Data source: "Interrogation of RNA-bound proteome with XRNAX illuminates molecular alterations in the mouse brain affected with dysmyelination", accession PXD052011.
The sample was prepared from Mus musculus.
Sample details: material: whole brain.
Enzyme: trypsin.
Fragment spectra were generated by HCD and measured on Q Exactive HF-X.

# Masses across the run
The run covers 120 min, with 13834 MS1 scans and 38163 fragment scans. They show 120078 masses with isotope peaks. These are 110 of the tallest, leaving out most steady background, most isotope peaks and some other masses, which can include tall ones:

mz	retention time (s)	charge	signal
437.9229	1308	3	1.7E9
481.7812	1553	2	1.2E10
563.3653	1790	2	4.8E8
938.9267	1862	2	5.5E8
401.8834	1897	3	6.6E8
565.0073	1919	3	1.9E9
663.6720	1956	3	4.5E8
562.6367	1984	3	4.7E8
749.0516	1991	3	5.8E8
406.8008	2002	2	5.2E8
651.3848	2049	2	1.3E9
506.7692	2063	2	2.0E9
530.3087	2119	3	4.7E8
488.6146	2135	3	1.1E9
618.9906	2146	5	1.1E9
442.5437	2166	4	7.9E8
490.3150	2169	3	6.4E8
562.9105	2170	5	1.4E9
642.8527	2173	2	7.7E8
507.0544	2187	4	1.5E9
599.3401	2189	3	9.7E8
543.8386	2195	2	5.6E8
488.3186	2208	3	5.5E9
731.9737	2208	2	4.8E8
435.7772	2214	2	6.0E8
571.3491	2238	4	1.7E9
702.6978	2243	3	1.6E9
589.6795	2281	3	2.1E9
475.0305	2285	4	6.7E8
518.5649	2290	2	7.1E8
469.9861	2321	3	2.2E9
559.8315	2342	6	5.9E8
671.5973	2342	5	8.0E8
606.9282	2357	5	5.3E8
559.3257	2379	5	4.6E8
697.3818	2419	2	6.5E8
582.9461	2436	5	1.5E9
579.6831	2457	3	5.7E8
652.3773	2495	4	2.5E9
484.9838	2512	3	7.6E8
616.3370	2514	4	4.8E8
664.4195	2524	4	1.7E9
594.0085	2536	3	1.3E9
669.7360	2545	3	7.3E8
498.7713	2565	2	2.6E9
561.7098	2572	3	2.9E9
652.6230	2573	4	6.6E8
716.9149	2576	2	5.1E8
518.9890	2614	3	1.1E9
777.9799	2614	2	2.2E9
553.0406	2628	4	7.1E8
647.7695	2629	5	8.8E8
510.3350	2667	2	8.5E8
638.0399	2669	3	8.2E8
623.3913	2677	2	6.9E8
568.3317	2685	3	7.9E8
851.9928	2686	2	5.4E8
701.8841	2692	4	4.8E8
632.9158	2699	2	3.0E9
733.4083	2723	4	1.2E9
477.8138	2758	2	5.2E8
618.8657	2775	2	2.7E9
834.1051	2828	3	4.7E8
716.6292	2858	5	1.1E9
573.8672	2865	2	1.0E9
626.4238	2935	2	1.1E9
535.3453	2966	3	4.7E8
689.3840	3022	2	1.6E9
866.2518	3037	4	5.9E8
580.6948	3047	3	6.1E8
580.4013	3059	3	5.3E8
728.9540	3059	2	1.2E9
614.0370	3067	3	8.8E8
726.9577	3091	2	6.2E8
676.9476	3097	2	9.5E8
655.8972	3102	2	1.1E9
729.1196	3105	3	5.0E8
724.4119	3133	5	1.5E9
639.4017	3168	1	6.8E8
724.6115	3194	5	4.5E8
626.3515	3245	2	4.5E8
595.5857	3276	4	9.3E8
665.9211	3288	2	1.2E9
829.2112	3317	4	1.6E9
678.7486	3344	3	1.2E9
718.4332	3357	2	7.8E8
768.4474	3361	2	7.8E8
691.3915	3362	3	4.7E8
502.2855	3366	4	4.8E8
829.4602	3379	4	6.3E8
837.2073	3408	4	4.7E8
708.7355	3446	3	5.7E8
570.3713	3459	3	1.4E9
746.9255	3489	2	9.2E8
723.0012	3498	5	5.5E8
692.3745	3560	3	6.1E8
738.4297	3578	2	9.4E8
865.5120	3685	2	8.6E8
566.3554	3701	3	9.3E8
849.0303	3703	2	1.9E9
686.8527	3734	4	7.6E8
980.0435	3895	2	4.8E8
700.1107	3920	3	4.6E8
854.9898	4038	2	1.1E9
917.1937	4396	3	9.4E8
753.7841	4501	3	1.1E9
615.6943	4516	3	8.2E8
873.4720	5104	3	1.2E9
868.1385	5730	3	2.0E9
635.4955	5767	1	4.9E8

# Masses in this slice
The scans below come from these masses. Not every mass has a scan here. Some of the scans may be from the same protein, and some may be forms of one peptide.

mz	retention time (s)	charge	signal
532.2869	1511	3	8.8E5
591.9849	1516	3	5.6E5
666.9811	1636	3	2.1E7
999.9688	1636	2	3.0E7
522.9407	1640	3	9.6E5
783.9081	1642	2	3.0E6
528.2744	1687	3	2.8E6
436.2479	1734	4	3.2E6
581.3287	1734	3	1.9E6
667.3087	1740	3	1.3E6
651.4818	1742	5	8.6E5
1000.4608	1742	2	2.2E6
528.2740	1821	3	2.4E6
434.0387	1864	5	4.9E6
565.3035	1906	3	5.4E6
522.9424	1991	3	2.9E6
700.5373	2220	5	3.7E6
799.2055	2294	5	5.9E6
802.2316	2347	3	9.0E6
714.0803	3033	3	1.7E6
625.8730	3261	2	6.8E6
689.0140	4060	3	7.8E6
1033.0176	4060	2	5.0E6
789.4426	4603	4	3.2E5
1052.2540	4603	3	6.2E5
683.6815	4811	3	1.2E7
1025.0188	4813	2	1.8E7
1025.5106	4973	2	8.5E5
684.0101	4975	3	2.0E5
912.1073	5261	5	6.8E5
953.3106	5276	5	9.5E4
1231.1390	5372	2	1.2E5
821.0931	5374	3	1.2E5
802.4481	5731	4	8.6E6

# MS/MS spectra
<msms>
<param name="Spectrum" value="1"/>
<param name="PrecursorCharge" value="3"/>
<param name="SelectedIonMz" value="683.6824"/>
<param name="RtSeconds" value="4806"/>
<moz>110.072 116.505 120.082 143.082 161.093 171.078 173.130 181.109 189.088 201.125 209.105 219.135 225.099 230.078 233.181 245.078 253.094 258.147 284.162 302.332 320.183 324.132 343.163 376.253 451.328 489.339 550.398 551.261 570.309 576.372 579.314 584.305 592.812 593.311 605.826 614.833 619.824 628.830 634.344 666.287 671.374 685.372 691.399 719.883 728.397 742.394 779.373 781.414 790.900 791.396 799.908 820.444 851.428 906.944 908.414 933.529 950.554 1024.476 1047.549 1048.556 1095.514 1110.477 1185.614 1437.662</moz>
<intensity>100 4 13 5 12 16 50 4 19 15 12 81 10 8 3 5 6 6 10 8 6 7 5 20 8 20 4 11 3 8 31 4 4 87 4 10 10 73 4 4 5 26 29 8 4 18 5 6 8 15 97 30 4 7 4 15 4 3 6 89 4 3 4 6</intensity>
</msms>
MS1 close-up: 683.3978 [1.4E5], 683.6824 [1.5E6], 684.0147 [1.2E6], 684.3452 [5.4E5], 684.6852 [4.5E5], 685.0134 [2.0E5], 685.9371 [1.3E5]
Peak labels: 110.072 is imm(H), 799.908 is b12++, 1048.556 is b7, 593.311 is b8++, 219.135 is y2, 628.830 is b9++, 820.444 is b5, 691.399 is b4, 685.372 is b10++, 376.253 is b1, 489.339 is b2, 189.088 is int(TS), 742.394 is b11++, 171.078 is int(TS-H2O), 933.529 is b6, 791.396 is b12-NH3++, 201.125 is y2-H2O, 161.093 is int(TS-CO), 209.105 is int(HA), 225.099 is int(DH-CO), 619.824 is b9-H2O++, 790.900 is b12-H2O++, 230.078 is int(ND), 576.372 is b3, 906.944 is b14-H2O++, 324.132 is int(DHA), 253.094 is int(DH), 320.183 is y3, 343.163 is int(LND), 245.078 is int(DE), 1185.614 is b8, 584.305 is b8-H2O++, 181.109 is int(HA-CO)
Ranking: {"(+304.21)-AISDELDHALNDMTSI": "99%"}
Source protein: Tropomyosin alpha-3 chain (Tpm3, P21107)

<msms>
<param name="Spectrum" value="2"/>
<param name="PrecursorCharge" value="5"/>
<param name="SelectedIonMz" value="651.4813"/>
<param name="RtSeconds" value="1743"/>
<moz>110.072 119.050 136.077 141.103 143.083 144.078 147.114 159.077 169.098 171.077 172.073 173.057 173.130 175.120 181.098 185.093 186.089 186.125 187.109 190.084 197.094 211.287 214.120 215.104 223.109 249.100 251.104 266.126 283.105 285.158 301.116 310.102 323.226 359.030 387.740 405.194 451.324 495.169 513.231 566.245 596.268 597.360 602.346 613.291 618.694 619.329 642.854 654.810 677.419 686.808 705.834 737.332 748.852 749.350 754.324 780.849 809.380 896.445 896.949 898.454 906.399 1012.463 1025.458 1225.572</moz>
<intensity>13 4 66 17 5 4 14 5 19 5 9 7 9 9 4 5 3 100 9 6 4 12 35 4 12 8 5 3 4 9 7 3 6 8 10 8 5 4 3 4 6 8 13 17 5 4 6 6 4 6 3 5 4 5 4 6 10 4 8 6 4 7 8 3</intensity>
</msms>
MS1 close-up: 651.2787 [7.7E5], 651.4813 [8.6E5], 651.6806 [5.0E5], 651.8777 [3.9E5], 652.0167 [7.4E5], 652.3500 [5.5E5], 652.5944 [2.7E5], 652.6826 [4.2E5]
Peak labels: none made
Ranking: no peptide assigned

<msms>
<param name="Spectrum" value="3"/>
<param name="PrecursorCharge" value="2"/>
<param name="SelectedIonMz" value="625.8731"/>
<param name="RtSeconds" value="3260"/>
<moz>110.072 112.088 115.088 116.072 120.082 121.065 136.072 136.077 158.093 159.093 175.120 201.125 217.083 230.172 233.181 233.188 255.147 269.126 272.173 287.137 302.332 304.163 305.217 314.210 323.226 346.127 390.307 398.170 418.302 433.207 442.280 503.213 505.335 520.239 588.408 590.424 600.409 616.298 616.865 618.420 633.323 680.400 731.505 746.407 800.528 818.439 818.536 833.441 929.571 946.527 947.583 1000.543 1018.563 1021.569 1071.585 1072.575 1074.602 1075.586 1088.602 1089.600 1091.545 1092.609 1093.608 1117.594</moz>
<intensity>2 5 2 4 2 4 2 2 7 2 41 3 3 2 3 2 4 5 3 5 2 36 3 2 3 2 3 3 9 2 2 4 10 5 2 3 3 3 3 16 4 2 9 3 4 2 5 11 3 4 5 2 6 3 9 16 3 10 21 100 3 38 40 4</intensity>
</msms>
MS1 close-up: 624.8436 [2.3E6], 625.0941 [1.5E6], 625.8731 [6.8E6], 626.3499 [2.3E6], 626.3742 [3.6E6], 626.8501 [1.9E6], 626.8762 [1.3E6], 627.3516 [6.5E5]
Peak labels: 175.120 is y1, 304.163 is y2, 618.420 is b3, 833.441 is y7, 505.335 is b2, 731.505 is b4, 418.302 is b1, 158.093 is y1-NH3, 112.088 is imm(R-NH3), 287.137 is y2-NH3, 520.239 is y4, 818.536 is b5, 947.583 is b6, 800.528 is b5-H2O, 633.323 is y5, 503.213 is y4-NH3, 590.424 is a3, 746.407 is y6, 616.865 is precursor-H2O++, 616.298 is y5-NH3, 305.217 is whole tag, 929.571 is b6-H2O, 390.307 is a1, 600.409 is b3-H2O, 433.207 is y3, 314.210 is int(SIL), 346.127 is int(SEE)
Ranking: {"(+304.21)-LSILSEER": "99%"}
Source protein: Spectrin alpha chain, non-erythrocytic 1 (Sptan1, P16546)

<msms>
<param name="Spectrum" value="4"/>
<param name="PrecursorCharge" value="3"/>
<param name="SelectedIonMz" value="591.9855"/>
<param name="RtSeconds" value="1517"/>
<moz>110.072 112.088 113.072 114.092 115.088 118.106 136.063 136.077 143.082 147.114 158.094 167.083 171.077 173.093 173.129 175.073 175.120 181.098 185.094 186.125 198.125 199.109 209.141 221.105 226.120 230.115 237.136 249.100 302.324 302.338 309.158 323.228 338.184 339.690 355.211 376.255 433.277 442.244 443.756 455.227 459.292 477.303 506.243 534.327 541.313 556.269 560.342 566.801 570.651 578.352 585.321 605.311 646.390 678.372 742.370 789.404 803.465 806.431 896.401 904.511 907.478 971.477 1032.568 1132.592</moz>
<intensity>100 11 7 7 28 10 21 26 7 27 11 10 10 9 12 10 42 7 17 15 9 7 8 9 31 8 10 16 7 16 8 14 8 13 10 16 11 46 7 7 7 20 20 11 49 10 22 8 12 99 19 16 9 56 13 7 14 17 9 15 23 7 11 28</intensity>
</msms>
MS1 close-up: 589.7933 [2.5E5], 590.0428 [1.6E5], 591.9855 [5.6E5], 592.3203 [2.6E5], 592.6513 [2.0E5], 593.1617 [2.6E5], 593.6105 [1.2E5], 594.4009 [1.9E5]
Peak labels: 110.072 is imm(H), 578.352 is b3, 678.372 is b10++, 541.313 is y5-CH4SO, 442.244 is y4-CH4SO, 175.120 is y1, 226.120 is int(PQ), 1132.592 is y10-CH4SO, 907.478 is y8-CH4SO, 560.342 is b3-H2O, 477.303 is b2, 506.243 is y4, 585.321 is b8++, 806.431 is y7-CH4SO, 185.094 is int(SP), 376.255 is b1, 605.311 is y5, 904.511 is b6, 803.465 is b5, 742.370 is y6, 570.651 is precursor-CH4SO+++, 1032.568 is b7, 112.088 is imm(R-NH3), 158.094 is y1-NH3, 355.211 is y3-CH4SO, 237.136 is int(HV), 167.083 is int(SP-H2O), 198.125 is int(PQ-CO), 209.141 is int(HV-CO), 230.115 is int(QT), 459.292 is b2-H2O, 199.109 is int(TP), 181.098 is int(TP-H2O), 455.227 is int(PQTQ), 971.477 is y8
Ranking: {"(+304.21)-ATTPQTQHVSPM(+15.99)R": "70%", "(+304.21)-ATTPQTQHVSP(+15.99)MR": "5%", "none of these": "25%"}
The fragments leave the site open.

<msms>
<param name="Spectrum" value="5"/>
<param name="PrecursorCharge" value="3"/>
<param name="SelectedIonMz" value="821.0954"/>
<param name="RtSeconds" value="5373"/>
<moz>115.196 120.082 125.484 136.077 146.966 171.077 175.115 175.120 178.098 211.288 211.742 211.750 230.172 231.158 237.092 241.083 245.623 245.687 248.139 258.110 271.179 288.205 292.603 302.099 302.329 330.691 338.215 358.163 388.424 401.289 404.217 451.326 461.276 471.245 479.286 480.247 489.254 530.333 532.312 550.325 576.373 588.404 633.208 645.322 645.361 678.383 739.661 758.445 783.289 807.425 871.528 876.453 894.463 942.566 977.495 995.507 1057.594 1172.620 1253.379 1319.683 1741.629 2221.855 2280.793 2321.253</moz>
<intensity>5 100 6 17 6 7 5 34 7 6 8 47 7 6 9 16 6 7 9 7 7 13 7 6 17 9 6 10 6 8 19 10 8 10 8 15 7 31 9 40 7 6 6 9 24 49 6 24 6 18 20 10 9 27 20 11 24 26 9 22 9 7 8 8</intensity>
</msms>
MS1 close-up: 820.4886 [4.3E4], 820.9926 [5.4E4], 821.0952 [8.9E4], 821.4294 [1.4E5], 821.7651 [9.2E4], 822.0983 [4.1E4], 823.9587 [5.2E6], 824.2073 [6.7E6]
Peak labels: 120.082 is imm(F), 678.383 is b4, 550.325 is b3, 175.120 is y1, 530.333 is y4, 942.566 is y8, 1172.620 is y10, 645.361 is y5, 1057.594 is y9, 758.445 is y6, 1319.683 is y11, 871.528 is y7, 977.495 is b7-H2O, 807.425 is b5, 288.205 is y2, 995.507 is b7, 471.245 is int(LIDE), 358.163 is int(IDE), 876.453 is b6-H2O, 532.312 is b3-H2O, 894.463 is b6, 479.286 is b2, 401.289 is y3, 461.276 is b2-H2O, 271.179 is y2-NH3, 258.110 is int(QE), 302.099 is int(DDA)
Ranking: {"(+304.21)-SSAQESTFFDDALIDELLR": "99%"}
Source protein: Synaptojanin-1 (Synj1, Q8CHC4)

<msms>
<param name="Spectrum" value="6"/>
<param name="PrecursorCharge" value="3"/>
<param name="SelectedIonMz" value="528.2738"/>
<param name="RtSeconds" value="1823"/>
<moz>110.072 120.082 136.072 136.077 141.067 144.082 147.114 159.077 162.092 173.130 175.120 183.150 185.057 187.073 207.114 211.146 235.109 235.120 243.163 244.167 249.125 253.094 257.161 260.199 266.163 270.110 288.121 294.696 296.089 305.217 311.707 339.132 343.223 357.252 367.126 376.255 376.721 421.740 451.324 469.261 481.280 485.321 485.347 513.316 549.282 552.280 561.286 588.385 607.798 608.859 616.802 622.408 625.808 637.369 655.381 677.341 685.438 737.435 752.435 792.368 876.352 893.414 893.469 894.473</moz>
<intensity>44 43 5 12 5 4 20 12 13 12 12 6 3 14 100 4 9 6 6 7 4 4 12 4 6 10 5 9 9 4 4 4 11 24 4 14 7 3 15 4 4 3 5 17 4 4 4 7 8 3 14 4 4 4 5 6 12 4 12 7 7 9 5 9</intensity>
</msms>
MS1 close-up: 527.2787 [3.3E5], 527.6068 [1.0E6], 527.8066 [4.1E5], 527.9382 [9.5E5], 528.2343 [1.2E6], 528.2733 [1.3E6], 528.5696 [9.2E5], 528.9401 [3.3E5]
Peak labels: none made
Ranking: not identified

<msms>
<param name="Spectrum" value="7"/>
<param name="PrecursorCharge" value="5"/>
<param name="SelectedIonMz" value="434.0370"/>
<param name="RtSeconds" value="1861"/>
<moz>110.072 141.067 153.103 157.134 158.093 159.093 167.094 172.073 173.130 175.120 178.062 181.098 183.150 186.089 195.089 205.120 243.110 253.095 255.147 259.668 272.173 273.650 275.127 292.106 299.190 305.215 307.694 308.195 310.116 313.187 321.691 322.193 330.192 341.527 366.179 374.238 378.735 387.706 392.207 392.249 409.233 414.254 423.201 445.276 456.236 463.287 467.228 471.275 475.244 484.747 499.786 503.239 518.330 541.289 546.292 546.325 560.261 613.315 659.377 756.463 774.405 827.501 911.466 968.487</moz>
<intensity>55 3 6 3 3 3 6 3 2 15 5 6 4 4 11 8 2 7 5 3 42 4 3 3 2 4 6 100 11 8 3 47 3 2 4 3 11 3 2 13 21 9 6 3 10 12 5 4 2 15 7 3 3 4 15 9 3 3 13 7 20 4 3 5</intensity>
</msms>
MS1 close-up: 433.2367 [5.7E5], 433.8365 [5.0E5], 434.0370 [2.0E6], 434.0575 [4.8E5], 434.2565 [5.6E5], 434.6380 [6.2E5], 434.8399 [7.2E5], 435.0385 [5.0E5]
Peak labels: none made
Ranking: no peptide assigned

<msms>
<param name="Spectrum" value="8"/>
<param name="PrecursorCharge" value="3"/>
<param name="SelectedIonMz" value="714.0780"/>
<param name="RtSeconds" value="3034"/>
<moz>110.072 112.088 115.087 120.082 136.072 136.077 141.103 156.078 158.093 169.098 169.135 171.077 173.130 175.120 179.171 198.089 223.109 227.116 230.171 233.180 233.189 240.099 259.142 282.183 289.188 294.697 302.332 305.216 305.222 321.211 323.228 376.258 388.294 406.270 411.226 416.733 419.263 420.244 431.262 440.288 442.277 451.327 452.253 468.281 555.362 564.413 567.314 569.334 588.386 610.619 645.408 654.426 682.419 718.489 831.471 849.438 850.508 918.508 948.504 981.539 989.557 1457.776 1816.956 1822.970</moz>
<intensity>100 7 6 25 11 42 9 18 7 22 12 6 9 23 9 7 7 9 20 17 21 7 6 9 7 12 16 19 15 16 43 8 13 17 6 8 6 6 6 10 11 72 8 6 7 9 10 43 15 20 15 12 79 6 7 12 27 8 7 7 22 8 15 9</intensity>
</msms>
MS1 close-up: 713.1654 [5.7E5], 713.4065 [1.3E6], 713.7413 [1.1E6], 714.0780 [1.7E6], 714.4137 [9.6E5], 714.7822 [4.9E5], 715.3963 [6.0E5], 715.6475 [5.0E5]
Peak labels: 110.072 is imm(H), 682.419 is b3, 451.327 is y1, 569.334 is b2, 136.077 is imm(Y), 850.508 is b5, 169.098 is int(PA), 305.216 is whole tag, 406.270 is b1, 645.408 is y3, 588.386 is y2, 654.426 is a3, 294.697 is y2++, 141.103 is int(PA-CO), 282.183 is int(IPA), 918.508 is y6, 831.471 is y5, 411.226 is int(PALE)
Ranking: {"(+304.21)-TYIPALEQSADGHK(+304.21) with an M+2 precursor": "95%"}
Source protein: RNA-binding protein 10 (Rbm10, Q99KG3)

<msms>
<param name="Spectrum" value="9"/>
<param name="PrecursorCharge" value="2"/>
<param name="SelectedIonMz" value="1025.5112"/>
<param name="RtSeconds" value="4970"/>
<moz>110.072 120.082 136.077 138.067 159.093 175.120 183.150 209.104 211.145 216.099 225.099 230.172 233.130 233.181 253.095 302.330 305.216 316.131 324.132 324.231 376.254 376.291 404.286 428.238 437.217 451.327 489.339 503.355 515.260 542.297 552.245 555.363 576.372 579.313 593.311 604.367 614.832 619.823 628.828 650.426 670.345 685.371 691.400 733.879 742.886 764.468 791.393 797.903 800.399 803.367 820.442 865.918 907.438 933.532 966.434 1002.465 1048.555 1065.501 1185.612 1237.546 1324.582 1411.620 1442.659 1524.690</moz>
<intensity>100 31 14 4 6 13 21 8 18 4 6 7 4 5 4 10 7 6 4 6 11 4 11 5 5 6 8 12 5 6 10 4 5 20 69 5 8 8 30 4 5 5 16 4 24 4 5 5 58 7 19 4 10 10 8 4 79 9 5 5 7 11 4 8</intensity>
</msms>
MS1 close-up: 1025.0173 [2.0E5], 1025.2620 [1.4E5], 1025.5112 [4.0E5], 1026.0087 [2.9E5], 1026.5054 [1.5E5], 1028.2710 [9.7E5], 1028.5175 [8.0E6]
Against scan 1, the neutral mass is about 0.98 Da heavier. The peaks in common include scan 1's b4, b5, b6, b7, b8, b8++, b9++ and b10++. Moved by the same mass, divided by the ion's charge: scan 1's b11++ to 742.886, b12++ to 800.399.
Peak labels: 110.072 is imm(H), 1048.555 is b7, 593.311 is b8++, 800.399 is b12++, 628.828 is b9++, 742.886 is b11++, 820.442 is b5, 691.400 is b4, 376.254 is b1, 933.532 is b6, 907.438 is b14-H2O++, 619.823 is b9-H2O++, 489.339 is b2, 209.104 is int(HA), 305.216 is whole tag, 225.099 is int(DH-CO), 685.371 is b10++, 791.393 is b12-H2O++, 576.372 is b3, 437.217 is int(LDHA), 1185.612 is b8, 324.132 is int(DHA), 1002.465 is y9, 865.918 is b13++, 733.879 is b11-H2O++, 253.095 is int(DH)
Ranking: {"(+304.21)-AISDELDHALN(+0.98)DMTSI": "99%"}
Source protein: Tropomyosin alpha-3 chain (Tpm3, P21107)

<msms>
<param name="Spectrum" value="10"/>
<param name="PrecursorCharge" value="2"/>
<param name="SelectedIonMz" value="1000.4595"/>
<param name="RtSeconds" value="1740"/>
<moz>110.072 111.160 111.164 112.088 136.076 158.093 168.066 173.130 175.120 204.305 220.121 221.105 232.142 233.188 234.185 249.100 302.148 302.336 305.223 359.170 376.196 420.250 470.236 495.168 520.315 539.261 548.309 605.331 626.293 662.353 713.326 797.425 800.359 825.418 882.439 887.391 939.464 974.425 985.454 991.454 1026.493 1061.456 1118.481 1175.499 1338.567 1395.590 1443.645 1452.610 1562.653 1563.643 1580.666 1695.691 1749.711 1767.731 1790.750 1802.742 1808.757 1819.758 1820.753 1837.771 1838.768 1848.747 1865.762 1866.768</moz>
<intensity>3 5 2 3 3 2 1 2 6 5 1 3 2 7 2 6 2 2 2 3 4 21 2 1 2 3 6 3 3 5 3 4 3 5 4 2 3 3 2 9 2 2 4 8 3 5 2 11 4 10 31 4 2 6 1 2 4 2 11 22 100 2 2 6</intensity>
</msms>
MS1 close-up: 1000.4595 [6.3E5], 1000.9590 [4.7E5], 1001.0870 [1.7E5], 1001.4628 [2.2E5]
Peak labels: 1580.666 is y17, 1452.610 is y16, 1563.643 is y17-NH3, 991.454 is precursor-H2O++, 1175.499 is y13, 175.120 is y1, 548.309 is b2, 825.418 is b5, 1395.590 is y15, 662.353 is b4, 1808.757 is b17-NH3, 882.439 is b6, 1118.481 is y12, 1562.653 is y17-H2O, 376.196 is y4, 626.293 is y6, 1338.567 is y14, 605.331 is b3, 136.076 is imm(Y), 800.359 is y8, 974.425 is y10, 539.261 is y5, 939.464 is b7, 713.326 is y7, 359.170 is y4-NH3, 112.088 is imm(R-NH3), 1026.493 is b8, 887.391 is y9, 232.142 is y2, 158.093 is y1-NH3, 302.148 is y3-NH3, 1061.456 is y11, 1443.645 is b13-H2O
Ranking: {"(+304.21)-N(+0.98)QGGYGGSSSSSSYGSGR": "99%"}
Source protein: Heterogeneous nuclear ribonucleoprotein A1 (Hnrnpa1, P49312)

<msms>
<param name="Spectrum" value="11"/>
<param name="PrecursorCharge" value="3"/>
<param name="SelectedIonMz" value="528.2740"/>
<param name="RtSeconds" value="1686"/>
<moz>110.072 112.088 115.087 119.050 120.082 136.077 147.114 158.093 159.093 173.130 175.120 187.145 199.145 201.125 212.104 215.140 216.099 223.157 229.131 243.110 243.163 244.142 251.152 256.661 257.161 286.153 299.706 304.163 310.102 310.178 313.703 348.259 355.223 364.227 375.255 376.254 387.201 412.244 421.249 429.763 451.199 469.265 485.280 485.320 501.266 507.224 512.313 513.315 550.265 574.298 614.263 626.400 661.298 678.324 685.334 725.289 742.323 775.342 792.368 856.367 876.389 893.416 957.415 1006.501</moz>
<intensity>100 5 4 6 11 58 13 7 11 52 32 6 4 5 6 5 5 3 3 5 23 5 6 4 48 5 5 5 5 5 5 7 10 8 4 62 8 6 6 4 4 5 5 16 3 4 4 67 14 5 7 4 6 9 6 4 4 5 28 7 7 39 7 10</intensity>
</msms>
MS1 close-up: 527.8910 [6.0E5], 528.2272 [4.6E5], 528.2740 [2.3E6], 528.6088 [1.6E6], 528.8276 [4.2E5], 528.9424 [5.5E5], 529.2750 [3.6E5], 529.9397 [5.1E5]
Peak labels: 110.072 is imm(H), 513.315 is b2, 376.254 is b1, 136.077 is imm(Y), 257.161 is b2++, 893.416 is y7-CH4SO, 175.120 is y1, 792.368 is y6-CH4SO, 485.320 is a2, 550.265 is y4-CH4SO, 355.223 is b4-H2O++, 1006.501 is y8-CH4SO, 678.324 is y5-CH4SO, 364.227 is b4++, 387.201 is y3-CH4SO, 856.367 is y6, 957.415 is y7, 158.093 is y1-NH3, 348.259 is a1, 614.263 is y4, 421.249 is b5++, 187.145 is int(LT-CO), 251.152 is int(HL), 412.244 is b5-H2O++, 313.703 is b3++, 216.099 is int(TN), 485.280 is b6++, 215.140 is int(LT), 112.088 is imm(R-NH3), 304.163 is y2, 286.153 is y2-H2O, 243.110 is int(NQ), 626.400 is b3, 742.323 is y5, 507.224 is int(TNQY), 451.199 is y3, 223.157 is int(HL-CO)
Ranking: {"(+304.21)-AHLTNQYM(+15.99)Q(+0.98)R": "99%"}
Source protein: Polyadenylate-binding protein 1 (Pabpc1, P29341)

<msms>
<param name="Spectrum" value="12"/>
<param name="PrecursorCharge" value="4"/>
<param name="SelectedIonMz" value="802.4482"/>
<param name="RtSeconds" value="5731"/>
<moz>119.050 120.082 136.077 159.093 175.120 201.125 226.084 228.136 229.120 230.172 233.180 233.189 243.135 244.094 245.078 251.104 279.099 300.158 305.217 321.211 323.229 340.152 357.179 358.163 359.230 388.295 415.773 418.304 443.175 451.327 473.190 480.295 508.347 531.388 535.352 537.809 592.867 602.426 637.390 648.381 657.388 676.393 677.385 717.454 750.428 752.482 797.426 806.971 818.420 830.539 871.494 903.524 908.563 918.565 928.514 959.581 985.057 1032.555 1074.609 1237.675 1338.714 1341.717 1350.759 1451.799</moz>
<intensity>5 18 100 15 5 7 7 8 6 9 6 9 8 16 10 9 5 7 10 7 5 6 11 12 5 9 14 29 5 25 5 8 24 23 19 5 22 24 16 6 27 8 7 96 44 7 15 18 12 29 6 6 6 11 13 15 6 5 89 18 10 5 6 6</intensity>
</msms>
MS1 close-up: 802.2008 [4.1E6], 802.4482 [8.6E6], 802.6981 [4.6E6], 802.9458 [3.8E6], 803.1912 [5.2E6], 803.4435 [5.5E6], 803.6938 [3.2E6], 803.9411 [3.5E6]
Peak labels: 136.077 is imm(Y), 717.454 is b4, 1074.609 is b7, 750.428 is y7++, 830.539 is b5, 418.304 is b1, 657.388 is y6++, 451.327 is y1, 602.426 is b3, 508.347 is y2, 531.388 is b2, 592.867 is y5++, 535.352 is y4++, 1237.675 is b8, 806.971 is y8++, 244.094 is int(NE), 637.390 is y3, 159.093 is imm(W), 959.581 is b6, 928.514 is y10++, 358.163 is int(DLE), 357.179 is int(LNE), 305.217 is whole tag, 245.078 is int(ED), 251.104 is int(DY-CO), 243.135 is int(LE), 228.136 is int(LN), 300.158 is int(LAD), 226.084 is int(NE-H2O), 201.125 is int(DL-CO), 677.385 is int(EDK(+304.21)), 229.120 is int(DL), 871.494 is y9++, 648.381 is y6-H2O++, 1350.759 is b9, 340.152 is int(DLE-H2O), 985.057 is y11++, 473.190 is int(DLED), 279.099 is int(DY)
Ranking: {"(+304.21)-ILADLEDYLNELWEDK(+304.21)EGK(+304.21) with an M+1 precursor": "99%"}
Source protein: Eukaryotic translation initiation factor 3 subunit C (Eif3c, Q8R1B4)

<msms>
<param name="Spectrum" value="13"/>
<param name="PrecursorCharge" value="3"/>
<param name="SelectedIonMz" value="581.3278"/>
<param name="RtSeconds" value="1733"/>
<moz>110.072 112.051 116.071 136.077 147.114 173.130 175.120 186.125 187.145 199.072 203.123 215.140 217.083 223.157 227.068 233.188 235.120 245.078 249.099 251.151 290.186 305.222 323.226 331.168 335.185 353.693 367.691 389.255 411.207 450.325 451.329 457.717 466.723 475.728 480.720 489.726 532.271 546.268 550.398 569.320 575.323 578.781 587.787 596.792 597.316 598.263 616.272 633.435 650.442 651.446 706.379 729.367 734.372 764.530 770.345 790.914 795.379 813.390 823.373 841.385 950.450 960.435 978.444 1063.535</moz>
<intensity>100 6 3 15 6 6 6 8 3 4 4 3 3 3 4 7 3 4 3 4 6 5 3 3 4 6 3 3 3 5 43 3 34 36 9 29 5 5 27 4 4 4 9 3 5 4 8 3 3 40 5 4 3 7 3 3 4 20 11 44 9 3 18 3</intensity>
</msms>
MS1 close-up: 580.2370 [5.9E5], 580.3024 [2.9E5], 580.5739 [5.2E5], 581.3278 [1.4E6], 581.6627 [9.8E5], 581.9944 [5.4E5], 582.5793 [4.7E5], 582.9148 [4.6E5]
Peak labels: 110.072 is imm(H), 841.385 is b8, 651.446 is y3, 489.726 is b9++, 813.390 is a8, 978.444 is b9, 823.373 is b8-H2O, 587.787 is b11-H2O++, 480.720 is b9-H2O++, 950.450 is a9, 616.272 is b5, 764.530 is y4, 546.268 is b10++, 251.151 is int(HL), 245.078 is b2, 598.263 is b5-H2O, 227.068 is b2-H2O, 575.323 is precursor-H2O+++, 187.145 is int(LT-CO), 960.435 is b9-H2O, 770.345 is b7, 223.157 is int(HL-CO), 215.140 is int(LT), 217.083 is a2, 596.792 is b11++, 633.435 is y3-H2O
Ranking: {"EDSQRPGAHLTVK(+304.21)": "99%"}
Source protein: Heterogeneous nuclear ribonucleoprotein A1 (Hnrnpa1, P49312)

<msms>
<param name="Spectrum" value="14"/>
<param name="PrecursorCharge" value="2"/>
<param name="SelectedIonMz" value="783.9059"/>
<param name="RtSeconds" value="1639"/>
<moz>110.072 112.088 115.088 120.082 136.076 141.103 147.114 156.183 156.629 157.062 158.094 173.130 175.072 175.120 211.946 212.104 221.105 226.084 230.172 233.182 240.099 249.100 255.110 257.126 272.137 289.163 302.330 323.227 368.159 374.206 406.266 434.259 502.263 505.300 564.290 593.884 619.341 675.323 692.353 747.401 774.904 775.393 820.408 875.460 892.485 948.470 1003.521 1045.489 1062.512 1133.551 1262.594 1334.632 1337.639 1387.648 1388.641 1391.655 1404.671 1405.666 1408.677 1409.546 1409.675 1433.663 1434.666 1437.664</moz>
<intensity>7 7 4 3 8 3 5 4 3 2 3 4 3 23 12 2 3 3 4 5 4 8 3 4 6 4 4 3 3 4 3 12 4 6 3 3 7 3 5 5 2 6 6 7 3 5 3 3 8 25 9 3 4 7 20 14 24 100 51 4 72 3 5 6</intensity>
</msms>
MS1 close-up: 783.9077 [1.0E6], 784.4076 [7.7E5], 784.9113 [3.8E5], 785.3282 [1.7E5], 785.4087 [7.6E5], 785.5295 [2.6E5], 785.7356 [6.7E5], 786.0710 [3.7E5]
Peak labels: 1133.551 is y9, 175.120 is y1, 434.259 is b1, 1062.512 is y8, 112.088 is imm(R-NH3), 875.460 is b5, 619.341 is b3, 272.137 is y2-NH3, 775.393 is precursor-NH3++, 505.300 is b2, 820.408 is y6, 948.470 is y7, 747.401 is b4, 692.353 is y5, 289.163 is y2, 158.094 is y1-NH3, 406.266 is a1, 1003.521 is b6, 675.323 is y5-NH3, 1045.489 is y8-NH3, 564.290 is y4, 120.082 is imm(F), 774.904 is precursor-H2O++
Ranking: {"(+304.21)-EANQQQQFNR": "99%"}
Source protein: Spectrin alpha chain, non-erythrocytic 1 (Sptan1, P16546)

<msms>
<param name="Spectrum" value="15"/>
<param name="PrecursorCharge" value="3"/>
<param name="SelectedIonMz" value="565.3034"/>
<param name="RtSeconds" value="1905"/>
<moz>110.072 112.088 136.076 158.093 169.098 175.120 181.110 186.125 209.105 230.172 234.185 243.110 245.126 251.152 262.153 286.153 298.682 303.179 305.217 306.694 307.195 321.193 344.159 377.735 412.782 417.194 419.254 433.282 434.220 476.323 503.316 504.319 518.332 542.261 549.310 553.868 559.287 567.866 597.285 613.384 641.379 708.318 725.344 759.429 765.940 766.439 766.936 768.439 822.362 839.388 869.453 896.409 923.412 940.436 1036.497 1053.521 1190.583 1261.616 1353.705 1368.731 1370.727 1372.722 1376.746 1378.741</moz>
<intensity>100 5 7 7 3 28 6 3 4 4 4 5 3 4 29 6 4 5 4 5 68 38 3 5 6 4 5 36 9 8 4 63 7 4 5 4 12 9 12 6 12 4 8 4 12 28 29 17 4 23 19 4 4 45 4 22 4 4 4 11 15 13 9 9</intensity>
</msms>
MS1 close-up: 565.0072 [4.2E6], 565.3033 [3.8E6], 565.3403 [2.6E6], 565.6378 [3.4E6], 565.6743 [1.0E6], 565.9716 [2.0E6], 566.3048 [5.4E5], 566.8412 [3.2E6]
Peak labels: 110.072 is imm(H), 504.319 is b2, 940.436 is y7, 321.193 is b3++, 175.120 is y1, 839.388 is y6, 1053.521 is y8, 641.379 is b3, 597.285 is y4, 434.220 is y3, 725.344 is y5, 476.323 is a2, 136.076 is imm(Y), 158.093 is y1-NH3, 613.384 is a3, 286.153 is y2-NH3, 181.110 is int(AH-CO), 377.735 is b4++, 303.179 is y2, 112.088 is imm(R-NH3), 419.254 is b5-H2O++, 549.310 is b7++, 243.110 is int(NQ), 1190.583 is y9, 417.194 is y3-NH3, 251.152 is int(HL), 305.217 is whole tag, 708.318 is y5-NH3, 209.105 is int(AH), 1036.497 is y8-NH3, 1261.616 is y10, 923.412 is y7-NH3, 822.362 is y6-NH3, 344.159 is int(TNQ)
Ranking: {"(+304.21)-QAHLTNQYMQR": "99%"}
Source protein: Polyadenylate-binding protein 1 (Pabpc1, P29341)

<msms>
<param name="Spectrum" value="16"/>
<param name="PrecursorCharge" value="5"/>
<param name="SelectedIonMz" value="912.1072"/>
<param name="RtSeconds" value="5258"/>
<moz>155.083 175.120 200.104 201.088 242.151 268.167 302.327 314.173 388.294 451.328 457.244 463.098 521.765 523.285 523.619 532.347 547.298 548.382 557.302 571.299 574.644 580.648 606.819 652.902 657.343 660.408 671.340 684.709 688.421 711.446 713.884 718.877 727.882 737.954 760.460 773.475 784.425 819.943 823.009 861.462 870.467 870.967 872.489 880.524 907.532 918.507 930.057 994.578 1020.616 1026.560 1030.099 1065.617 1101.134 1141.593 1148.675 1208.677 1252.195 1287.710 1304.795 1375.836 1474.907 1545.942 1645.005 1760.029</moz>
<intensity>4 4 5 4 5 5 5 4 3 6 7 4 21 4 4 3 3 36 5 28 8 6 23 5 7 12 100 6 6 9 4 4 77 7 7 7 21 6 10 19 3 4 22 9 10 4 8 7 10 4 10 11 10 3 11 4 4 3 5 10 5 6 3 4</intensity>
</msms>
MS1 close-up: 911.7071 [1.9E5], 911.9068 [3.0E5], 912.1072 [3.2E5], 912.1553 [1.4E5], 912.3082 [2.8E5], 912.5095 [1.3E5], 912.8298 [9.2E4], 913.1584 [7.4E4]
Peak labels: 671.340 is b9++, 727.882 is b10++, 571.299 is b7++, 606.819 is b8++, 872.489 is y8, 521.765 is b6++, 861.462 is b13-H2O++, 660.408 is y6, 1065.617 is y18++, 1101.134 is y19++, 1030.099 is y17++, 1375.836 is y10, 823.009 is y13++, 880.524 is y14++, 930.057 is y15++, 773.475 is y12++, 737.954 is y11++, 457.244 is b5++, 994.578 is y16++, 819.943 is b12++, 688.421 is y10++, 1545.942 is y12, 242.151 is int(LQ), 1474.907 is y11, 200.104 is int(QA), 1304.795 is y9, 652.902 is y9++, 870.967 is b13++ isotope, 201.088 is int(AE), 175.120 is y1, 1760.029 is y14, 1208.677 is y21++, 718.877 is b10-H2O++, 314.173 is int(AEL), 1026.560 is b16++, 1252.195 is y22++, 1287.710 is y23++, 870.467 is b13++, 1141.593 is b7, 1645.005 is y13, 532.347 is b2
Ranking: {"(+304.21)-QVHDEEVAELLATLQASSQAAAEVDVAVAK(+304.21)PDLTSALR with an M+2 precursor": "98%"}
Source protein: Alpha-internexin (Ina, P46660)

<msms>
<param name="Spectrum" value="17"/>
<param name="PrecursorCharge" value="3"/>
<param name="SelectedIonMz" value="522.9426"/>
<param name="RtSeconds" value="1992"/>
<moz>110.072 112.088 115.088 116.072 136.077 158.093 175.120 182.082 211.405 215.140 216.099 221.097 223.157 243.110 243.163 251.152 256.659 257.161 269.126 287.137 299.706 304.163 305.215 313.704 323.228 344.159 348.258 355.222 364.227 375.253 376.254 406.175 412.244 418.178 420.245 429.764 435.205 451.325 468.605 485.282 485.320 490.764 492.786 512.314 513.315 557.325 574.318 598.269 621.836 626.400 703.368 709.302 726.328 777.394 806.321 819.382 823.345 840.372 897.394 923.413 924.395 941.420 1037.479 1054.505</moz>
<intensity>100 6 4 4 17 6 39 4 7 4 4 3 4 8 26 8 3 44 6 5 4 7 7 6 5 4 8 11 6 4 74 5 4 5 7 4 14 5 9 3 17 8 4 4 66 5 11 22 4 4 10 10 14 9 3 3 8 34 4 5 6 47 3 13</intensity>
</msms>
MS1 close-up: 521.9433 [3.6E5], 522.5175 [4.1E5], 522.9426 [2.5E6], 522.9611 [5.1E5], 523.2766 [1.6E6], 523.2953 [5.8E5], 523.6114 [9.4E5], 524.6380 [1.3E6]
Relative to scan 11, this peptide measures about 15.99 Da lighter. Recurring here: that scan's b2, b2++, b3, b3++, b4++, b6++, y1 and y2. Shifted by that mass: scan 11's y3 to 435.205, y4 to 598.269, y5 to 726.328, y6 to 840.372, y7 to 941.420.
Peak labels: 110.072 is imm(H), 376.254 is b1, 513.315 is b2, 941.420 is y7, 257.161 is b2++, 175.120 is y1, 840.372 is y6, 598.269 is y4, 485.320 is a2, 136.077 is imm(Y), 435.205 is y3, 726.328 is y5, 1054.505 is y8, 355.222 is b4-H2O++, 709.302 is y5-NH3, 251.152 is int(HL), 348.258 is a1, 823.345 is y6-NH3, 243.110 is int(NQ), 304.163 is y2, 305.215 is whole tag, 924.395 is y7-NH3, 112.088 is imm(R-NH3), 364.227 is b4++, 313.704 is b3++, 158.093 is y1-NH3, 418.178 is y3-NH3, 287.137 is y2-NH3, 406.175 is int(NQY), 923.413 is y7-H2O, 626.400 is b3, 412.244 is b5-H2O++, 223.157 is int(HL-CO), 215.140 is int(LT), 216.099 is int(TN), 344.159 is int(TNQ), 485.282 is b6++, 1037.479 is y8-NH3
Ranking: {"(+304.21)-AHLTNQYMQ(+0.98)R": "99%"}
Source protein: Polyadenylate-binding protein 1 (Pabpc1, P29341)

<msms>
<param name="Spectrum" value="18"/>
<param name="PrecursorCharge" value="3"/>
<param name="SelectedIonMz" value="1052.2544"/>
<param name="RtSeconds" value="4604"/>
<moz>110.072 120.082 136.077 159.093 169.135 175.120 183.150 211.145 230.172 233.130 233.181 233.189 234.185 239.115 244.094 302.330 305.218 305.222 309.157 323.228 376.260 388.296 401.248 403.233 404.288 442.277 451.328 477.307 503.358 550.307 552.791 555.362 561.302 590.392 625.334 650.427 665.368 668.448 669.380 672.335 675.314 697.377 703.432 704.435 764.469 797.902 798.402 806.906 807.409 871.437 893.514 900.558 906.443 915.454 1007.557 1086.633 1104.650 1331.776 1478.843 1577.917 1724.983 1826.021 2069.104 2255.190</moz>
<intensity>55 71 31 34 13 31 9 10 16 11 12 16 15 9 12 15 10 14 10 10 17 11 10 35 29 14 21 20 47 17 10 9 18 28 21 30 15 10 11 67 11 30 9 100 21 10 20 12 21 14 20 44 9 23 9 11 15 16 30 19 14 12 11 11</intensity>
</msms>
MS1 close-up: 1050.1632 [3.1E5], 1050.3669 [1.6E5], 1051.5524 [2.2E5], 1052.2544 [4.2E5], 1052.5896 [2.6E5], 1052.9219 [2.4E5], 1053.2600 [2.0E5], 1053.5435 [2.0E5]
Peak labels: 704.435 is b4, 120.082 is imm(F), 672.335 is y6, 900.558 is b6, 403.233 is y3, 159.093 is imm(W), 175.120 is y1, 1478.843 is y10, 590.392 is b3, 477.307 is b2, 1577.917 is y11, 376.260 is b1, 1331.776 is y9, 1104.650 is y7, 1724.983 is y12, 1826.021 is y13, 244.094 is int(NE), 2255.190 is y16, 2069.104 is y15, 1086.633 is b7, 305.218 is whole tag
Ranking: {"(+304.21)-ATLNPVWNETFVFNLK(+304.21)PGDVER": "99%"}
Source protein: Protein kinase C gamma type (Prkcg, P63318)

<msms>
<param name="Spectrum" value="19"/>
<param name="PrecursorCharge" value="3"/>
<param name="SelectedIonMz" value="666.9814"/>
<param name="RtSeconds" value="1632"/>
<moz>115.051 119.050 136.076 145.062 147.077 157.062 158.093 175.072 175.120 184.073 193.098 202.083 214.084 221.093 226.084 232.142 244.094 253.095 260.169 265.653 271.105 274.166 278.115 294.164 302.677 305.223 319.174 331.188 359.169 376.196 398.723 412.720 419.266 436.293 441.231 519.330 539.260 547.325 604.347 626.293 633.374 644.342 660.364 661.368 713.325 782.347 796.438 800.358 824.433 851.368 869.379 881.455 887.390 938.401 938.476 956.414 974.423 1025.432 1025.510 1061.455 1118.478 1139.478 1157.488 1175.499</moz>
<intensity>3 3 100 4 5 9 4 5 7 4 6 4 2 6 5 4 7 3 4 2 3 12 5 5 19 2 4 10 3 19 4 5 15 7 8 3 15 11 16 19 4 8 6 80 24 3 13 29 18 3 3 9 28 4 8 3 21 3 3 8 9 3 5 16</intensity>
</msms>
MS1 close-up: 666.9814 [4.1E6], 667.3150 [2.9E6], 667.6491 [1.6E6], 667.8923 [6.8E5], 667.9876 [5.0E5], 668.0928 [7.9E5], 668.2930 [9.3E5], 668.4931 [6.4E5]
Compared with scan 10, the neutral mass is about 0.98 Da lighter. The peaks in common include scan 10's y6, y7, y8, y9, y10, y11, y12 and y13. Shifted by that mass: that scan's b3 to 604.347, b4 to 661.368, b5 to 824.433, b6 to 881.455, b7 to 938.476.
Peak labels: 136.076 is imm(Y), 661.368 is b4, 800.358 is y8, 887.390 is y9, 713.325 is y7, 974.423 is y10, 626.293 is y6, 376.196 is y4, 824.433 is b5, 1175.499 is y13, 604.347 is b3, 539.260 is y5, 1118.478 is y12, 157.062 is int(SS-H2O), 881.455 is b6, 1061.455 is y11, 644.342 is b4-NH3, 938.476 is b7, 175.120 is y1, 221.093 is int(GY), 193.098 is int(GY-CO), 175.072 is int(SS), 147.077 is int(SS-CO), 278.115 is int(GGY), 1157.488 is y13-H2O, 202.083 is int(GGS), 158.093 is y1-NH3, 232.142 is y2, 319.174 is y3, 184.073 is int(GGS-H2O), 145.062 is int(GS), 1025.510 is b8, 115.051 is int(GG), 359.169 is y4-NH3, 869.379 is y9-H2O, 956.414 is y10-H2O, 782.347 is y8-H2O
Ranking: {"(+304.21)-NQGGYGGSSSSSSYGSGR": "99%"}
Source protein: Heterogeneous nuclear ribonucleoprotein A1 (Hnrnpa1, P49312)

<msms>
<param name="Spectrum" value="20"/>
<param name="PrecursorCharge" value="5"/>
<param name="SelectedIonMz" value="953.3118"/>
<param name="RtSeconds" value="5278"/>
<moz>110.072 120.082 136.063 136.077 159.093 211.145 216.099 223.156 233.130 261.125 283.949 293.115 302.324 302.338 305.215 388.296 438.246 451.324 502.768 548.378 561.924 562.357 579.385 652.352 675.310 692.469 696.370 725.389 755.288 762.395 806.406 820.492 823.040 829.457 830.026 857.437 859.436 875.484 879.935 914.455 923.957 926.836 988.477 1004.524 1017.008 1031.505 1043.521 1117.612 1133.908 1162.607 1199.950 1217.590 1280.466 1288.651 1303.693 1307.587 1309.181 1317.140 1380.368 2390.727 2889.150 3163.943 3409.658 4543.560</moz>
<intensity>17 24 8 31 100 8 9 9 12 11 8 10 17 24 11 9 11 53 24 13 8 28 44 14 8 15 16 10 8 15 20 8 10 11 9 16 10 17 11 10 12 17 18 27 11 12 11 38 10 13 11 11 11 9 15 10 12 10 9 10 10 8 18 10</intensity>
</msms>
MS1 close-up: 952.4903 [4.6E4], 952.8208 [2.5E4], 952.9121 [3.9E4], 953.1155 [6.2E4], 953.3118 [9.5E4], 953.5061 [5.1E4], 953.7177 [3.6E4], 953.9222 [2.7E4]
Peak labels: 159.093 is imm(W), 451.324 is y1, 579.385 is y2, 1117.612 is b7, 136.077 is imm(Y), 562.357 is y2-NH3, 1004.524 is b6, 875.484 is b5, 110.072 is imm(H), 762.395 is b4, 1303.693 is b8, 692.469 is y3, 305.215 is whole tag, 293.115 is int(YE), 1133.908 is b24+++, 216.099 is int(TN)
Ranking: {"(+304.21)-NVEDIELWLYEVEGHLASDDYGK(+304.21)DLTNVQNLQK(+304.21) with an M+2 precursor": "40%", "(+304.21)-NVEDIELWLYEVEGHLASDDYGK(+304.21)DLTNVQN(+0.98)LQK(+304.21) with an M+1 precursor": "30%", "(+304.21)-NVEDIELWLYEVEGHLASDDYGK(+304.21)DLTN(+0.98)VQNLQK(+304.21) with an M+1 precursor": "15%", "(+304.21)-NVEDIELWLYEVEGHLASDDYGK(+304.21)DLTNVQ(+0.98)NLQK(+304.21) with an M+1 precursor": "5%"}
The extra dalton could be deamidation or an isotope peak.
Source protein: Spectrin alpha chain, non-erythrocytic 1 (Sptan1, P16546)

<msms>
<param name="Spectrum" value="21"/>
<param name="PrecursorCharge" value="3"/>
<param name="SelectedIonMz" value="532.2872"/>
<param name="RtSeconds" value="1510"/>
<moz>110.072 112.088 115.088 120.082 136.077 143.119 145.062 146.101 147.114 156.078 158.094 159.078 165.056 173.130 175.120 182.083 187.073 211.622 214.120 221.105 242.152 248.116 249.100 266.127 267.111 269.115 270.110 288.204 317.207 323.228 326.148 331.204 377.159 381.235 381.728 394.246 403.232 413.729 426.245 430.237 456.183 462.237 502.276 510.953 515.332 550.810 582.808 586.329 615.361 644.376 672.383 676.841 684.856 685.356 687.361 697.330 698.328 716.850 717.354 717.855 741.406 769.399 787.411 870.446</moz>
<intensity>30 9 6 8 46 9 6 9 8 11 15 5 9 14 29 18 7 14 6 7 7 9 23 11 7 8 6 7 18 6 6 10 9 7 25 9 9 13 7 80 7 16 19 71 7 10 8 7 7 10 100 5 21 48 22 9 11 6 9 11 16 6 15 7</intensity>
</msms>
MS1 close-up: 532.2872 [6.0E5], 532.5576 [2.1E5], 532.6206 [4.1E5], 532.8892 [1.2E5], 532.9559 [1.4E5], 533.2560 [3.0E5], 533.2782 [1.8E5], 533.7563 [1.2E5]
Peak labels: 672.383 is y7, 510.953 is precursor-CH4SO+++, 175.120 is y1, 502.276 is y5, 462.237 is b5++, 158.094 is y1-NH3, 787.411 is y8, 331.204 is b3++, 644.376 is b3-NH3, 112.088 is imm(R-NH3), 582.808 is b8++, 870.446 is y9-CH4SO, 515.332 is b2-NH3, 242.152 is int(GLA), 615.361 is y6
Ranking: {"(+304.21)-RAEM(+15.99)N(+0.98)GLAAQGR": "99%"}
Source protein: Fructose-bisphosphate aldolase C (Aldoc, P05063)

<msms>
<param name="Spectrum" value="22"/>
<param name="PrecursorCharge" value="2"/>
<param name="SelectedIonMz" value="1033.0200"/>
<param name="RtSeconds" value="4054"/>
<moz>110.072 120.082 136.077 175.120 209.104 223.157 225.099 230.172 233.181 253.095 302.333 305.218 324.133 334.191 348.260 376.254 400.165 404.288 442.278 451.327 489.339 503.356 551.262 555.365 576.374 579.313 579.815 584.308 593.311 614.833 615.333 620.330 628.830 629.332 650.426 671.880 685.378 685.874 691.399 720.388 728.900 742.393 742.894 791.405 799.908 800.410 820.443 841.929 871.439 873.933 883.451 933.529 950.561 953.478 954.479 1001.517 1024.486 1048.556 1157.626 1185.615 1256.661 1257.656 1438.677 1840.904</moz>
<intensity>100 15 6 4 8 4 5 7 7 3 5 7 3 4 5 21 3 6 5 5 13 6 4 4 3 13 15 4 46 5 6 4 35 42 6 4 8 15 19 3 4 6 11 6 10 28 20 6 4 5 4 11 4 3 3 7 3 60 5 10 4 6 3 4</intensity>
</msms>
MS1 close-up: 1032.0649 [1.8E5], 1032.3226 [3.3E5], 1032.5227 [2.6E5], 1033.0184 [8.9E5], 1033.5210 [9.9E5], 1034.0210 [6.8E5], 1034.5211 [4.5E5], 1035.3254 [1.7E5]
Relative to scan 1, the neutral mass is about 16.00 Da heavier. The peaks in common include that scan's b6, b7, b8, b8++, b9++, b10++, b11++ and b12++.
Peak labels: 110.072 is imm(H), 1048.556 is b7, 593.311 is b8++, 629.332 is b9++ isotope, 628.830 is b9++, 376.254 is b1, 820.443 is b5, 691.399 is b4, 489.339 is b2, 933.529 is b6, 1185.615 is b8, 799.908 is b12++, 685.378 is b10++, 209.104 is int(HA), 305.218 is whole tag, 742.393 is b11++, 225.099 is int(DH-CO), 1157.626 is a8, 348.260 is a1, 584.308 is b8-H2O++, 1256.661 is b9, 324.133 is int(DHA), 253.095 is int(DH), 576.374 is b3, 954.479 is y9-CH4SO isotope, 953.478 is y9-CH4SO
Ranking: {"(+304.21)-AISDELDHALNDM(+15.99)TSI": "99%"}
Source protein: Tropomyosin alpha-3 chain (Tpm3, P21107)

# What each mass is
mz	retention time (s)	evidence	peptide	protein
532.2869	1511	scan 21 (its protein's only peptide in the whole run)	(+304.21)-RAEM(+15.99)N(+0.98)GLAAQGR	Aldoc (rests on one peptide)
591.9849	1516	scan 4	(+304.21)-ATTPQTQHVSPM(+15.99)R (uncertain)	-
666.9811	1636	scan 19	(+304.21)-NQGGYGGSSSSSSYGSGR	Hnrnpa1
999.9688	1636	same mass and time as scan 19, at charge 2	(+304.21)-NQGGYGGSSSSSSYGSGR	Hnrnpa1
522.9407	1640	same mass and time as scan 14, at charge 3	(+304.21)-EANQQQQFNR	Sptan1
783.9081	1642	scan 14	(+304.21)-EANQQQQFNR	Sptan1
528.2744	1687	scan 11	(+304.21)-AHLTNQYM(+15.99)Q(+0.98)R	Pabpc1
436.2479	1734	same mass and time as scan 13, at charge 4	EDSQRPGAHLTVK(+304.21)	Hnrnpa1
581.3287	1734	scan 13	EDSQRPGAHLTVK(+304.21)	Hnrnpa1
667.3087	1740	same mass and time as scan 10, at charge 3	(+304.21)-N(+0.98)QGGYGGSSSSSSYGSGR	Hnrnpa1
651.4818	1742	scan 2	no label	-
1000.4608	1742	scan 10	(+304.21)-N(+0.98)QGGYGGSSSSSSYGSGR	Hnrnpa1
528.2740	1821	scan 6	no label	-
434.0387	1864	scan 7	no label	-
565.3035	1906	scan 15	(+304.21)-QAHLTNQYMQR	Pabpc1
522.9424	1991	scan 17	(+304.21)-AHLTNQYMQ(+0.98)R	Pabpc1
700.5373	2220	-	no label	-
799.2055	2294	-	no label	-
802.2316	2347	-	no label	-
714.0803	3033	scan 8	(+304.21)-TYIPALEQSADGHK(+304.21) with an M+2 precursor	Rbm10
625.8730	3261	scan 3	(+304.21)-LSILSEER	Sptan1
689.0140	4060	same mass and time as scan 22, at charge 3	(+304.21)-AISDELDHALNDM(+15.99)TSI	Tpm3
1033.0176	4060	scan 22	(+304.21)-AISDELDHALNDM(+15.99)TSI	Tpm3
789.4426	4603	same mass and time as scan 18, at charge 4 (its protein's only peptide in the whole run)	(+304.21)-ATLNPVWNETFVFNLK(+304.21)PGDVER	Prkcg (rests on one peptide)
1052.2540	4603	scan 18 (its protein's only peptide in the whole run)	(+304.21)-ATLNPVWNETFVFNLK(+304.21)PGDVER	Prkcg (rests on one peptide)
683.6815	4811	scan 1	(+304.21)-AISDELDHALNDMTSI	Tpm3
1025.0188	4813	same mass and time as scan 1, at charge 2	(+304.21)-AISDELDHALNDMTSI	Tpm3
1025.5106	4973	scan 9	(+304.21)-AISDELDHALN(+0.98)DMTSI	Tpm3
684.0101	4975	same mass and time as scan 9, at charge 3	(+304.21)-AISDELDHALN(+0.98)DMTSI	Tpm3
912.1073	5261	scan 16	(+304.21)-QVHDEEVAELLATLQASSQAAAEVDVAVAK(+304.21)PDLTSALR with an M+2 precursor	Ina
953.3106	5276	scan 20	(+304.21)-NVEDIELWLYEVEGHLASDDYGK(+304.21)DLTNVQNLQK(+304.21) with an M+2 precursor (uncertain)	Sptan1
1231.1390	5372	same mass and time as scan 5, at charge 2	(+304.21)-SSAQESTFFDDALIDELLR	Synj1
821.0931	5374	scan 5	(+304.21)-SSAQESTFFDDALIDELLR	Synj1
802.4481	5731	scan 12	(+304.21)-ILADLEDYLNELWEDK(+304.21)EGK(+304.21) with an M+1 precursor	Eif3c

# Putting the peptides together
- Scans 3, 14 and 20: 3 peptides of Spectrin alpha chain, non-erythrocytic 1 (Sptan1, P16546). These scans cover residues 442-449 and 676-718 of its 2472 residues.
- Scans 10, 13 and 19: 2 peptides of Heterogeneous nuclear ribonucleoprotein A1 (Hnrnpa1, P49312). These scans cover residues 93-105 and 301-318 of its 320 residues.
- Scans 11, 15 and 17: 2 peptides of Polyadenylate-binding protein 1 (Pabpc1, P29341). These scans cover residues 375-385 of its 636 residues.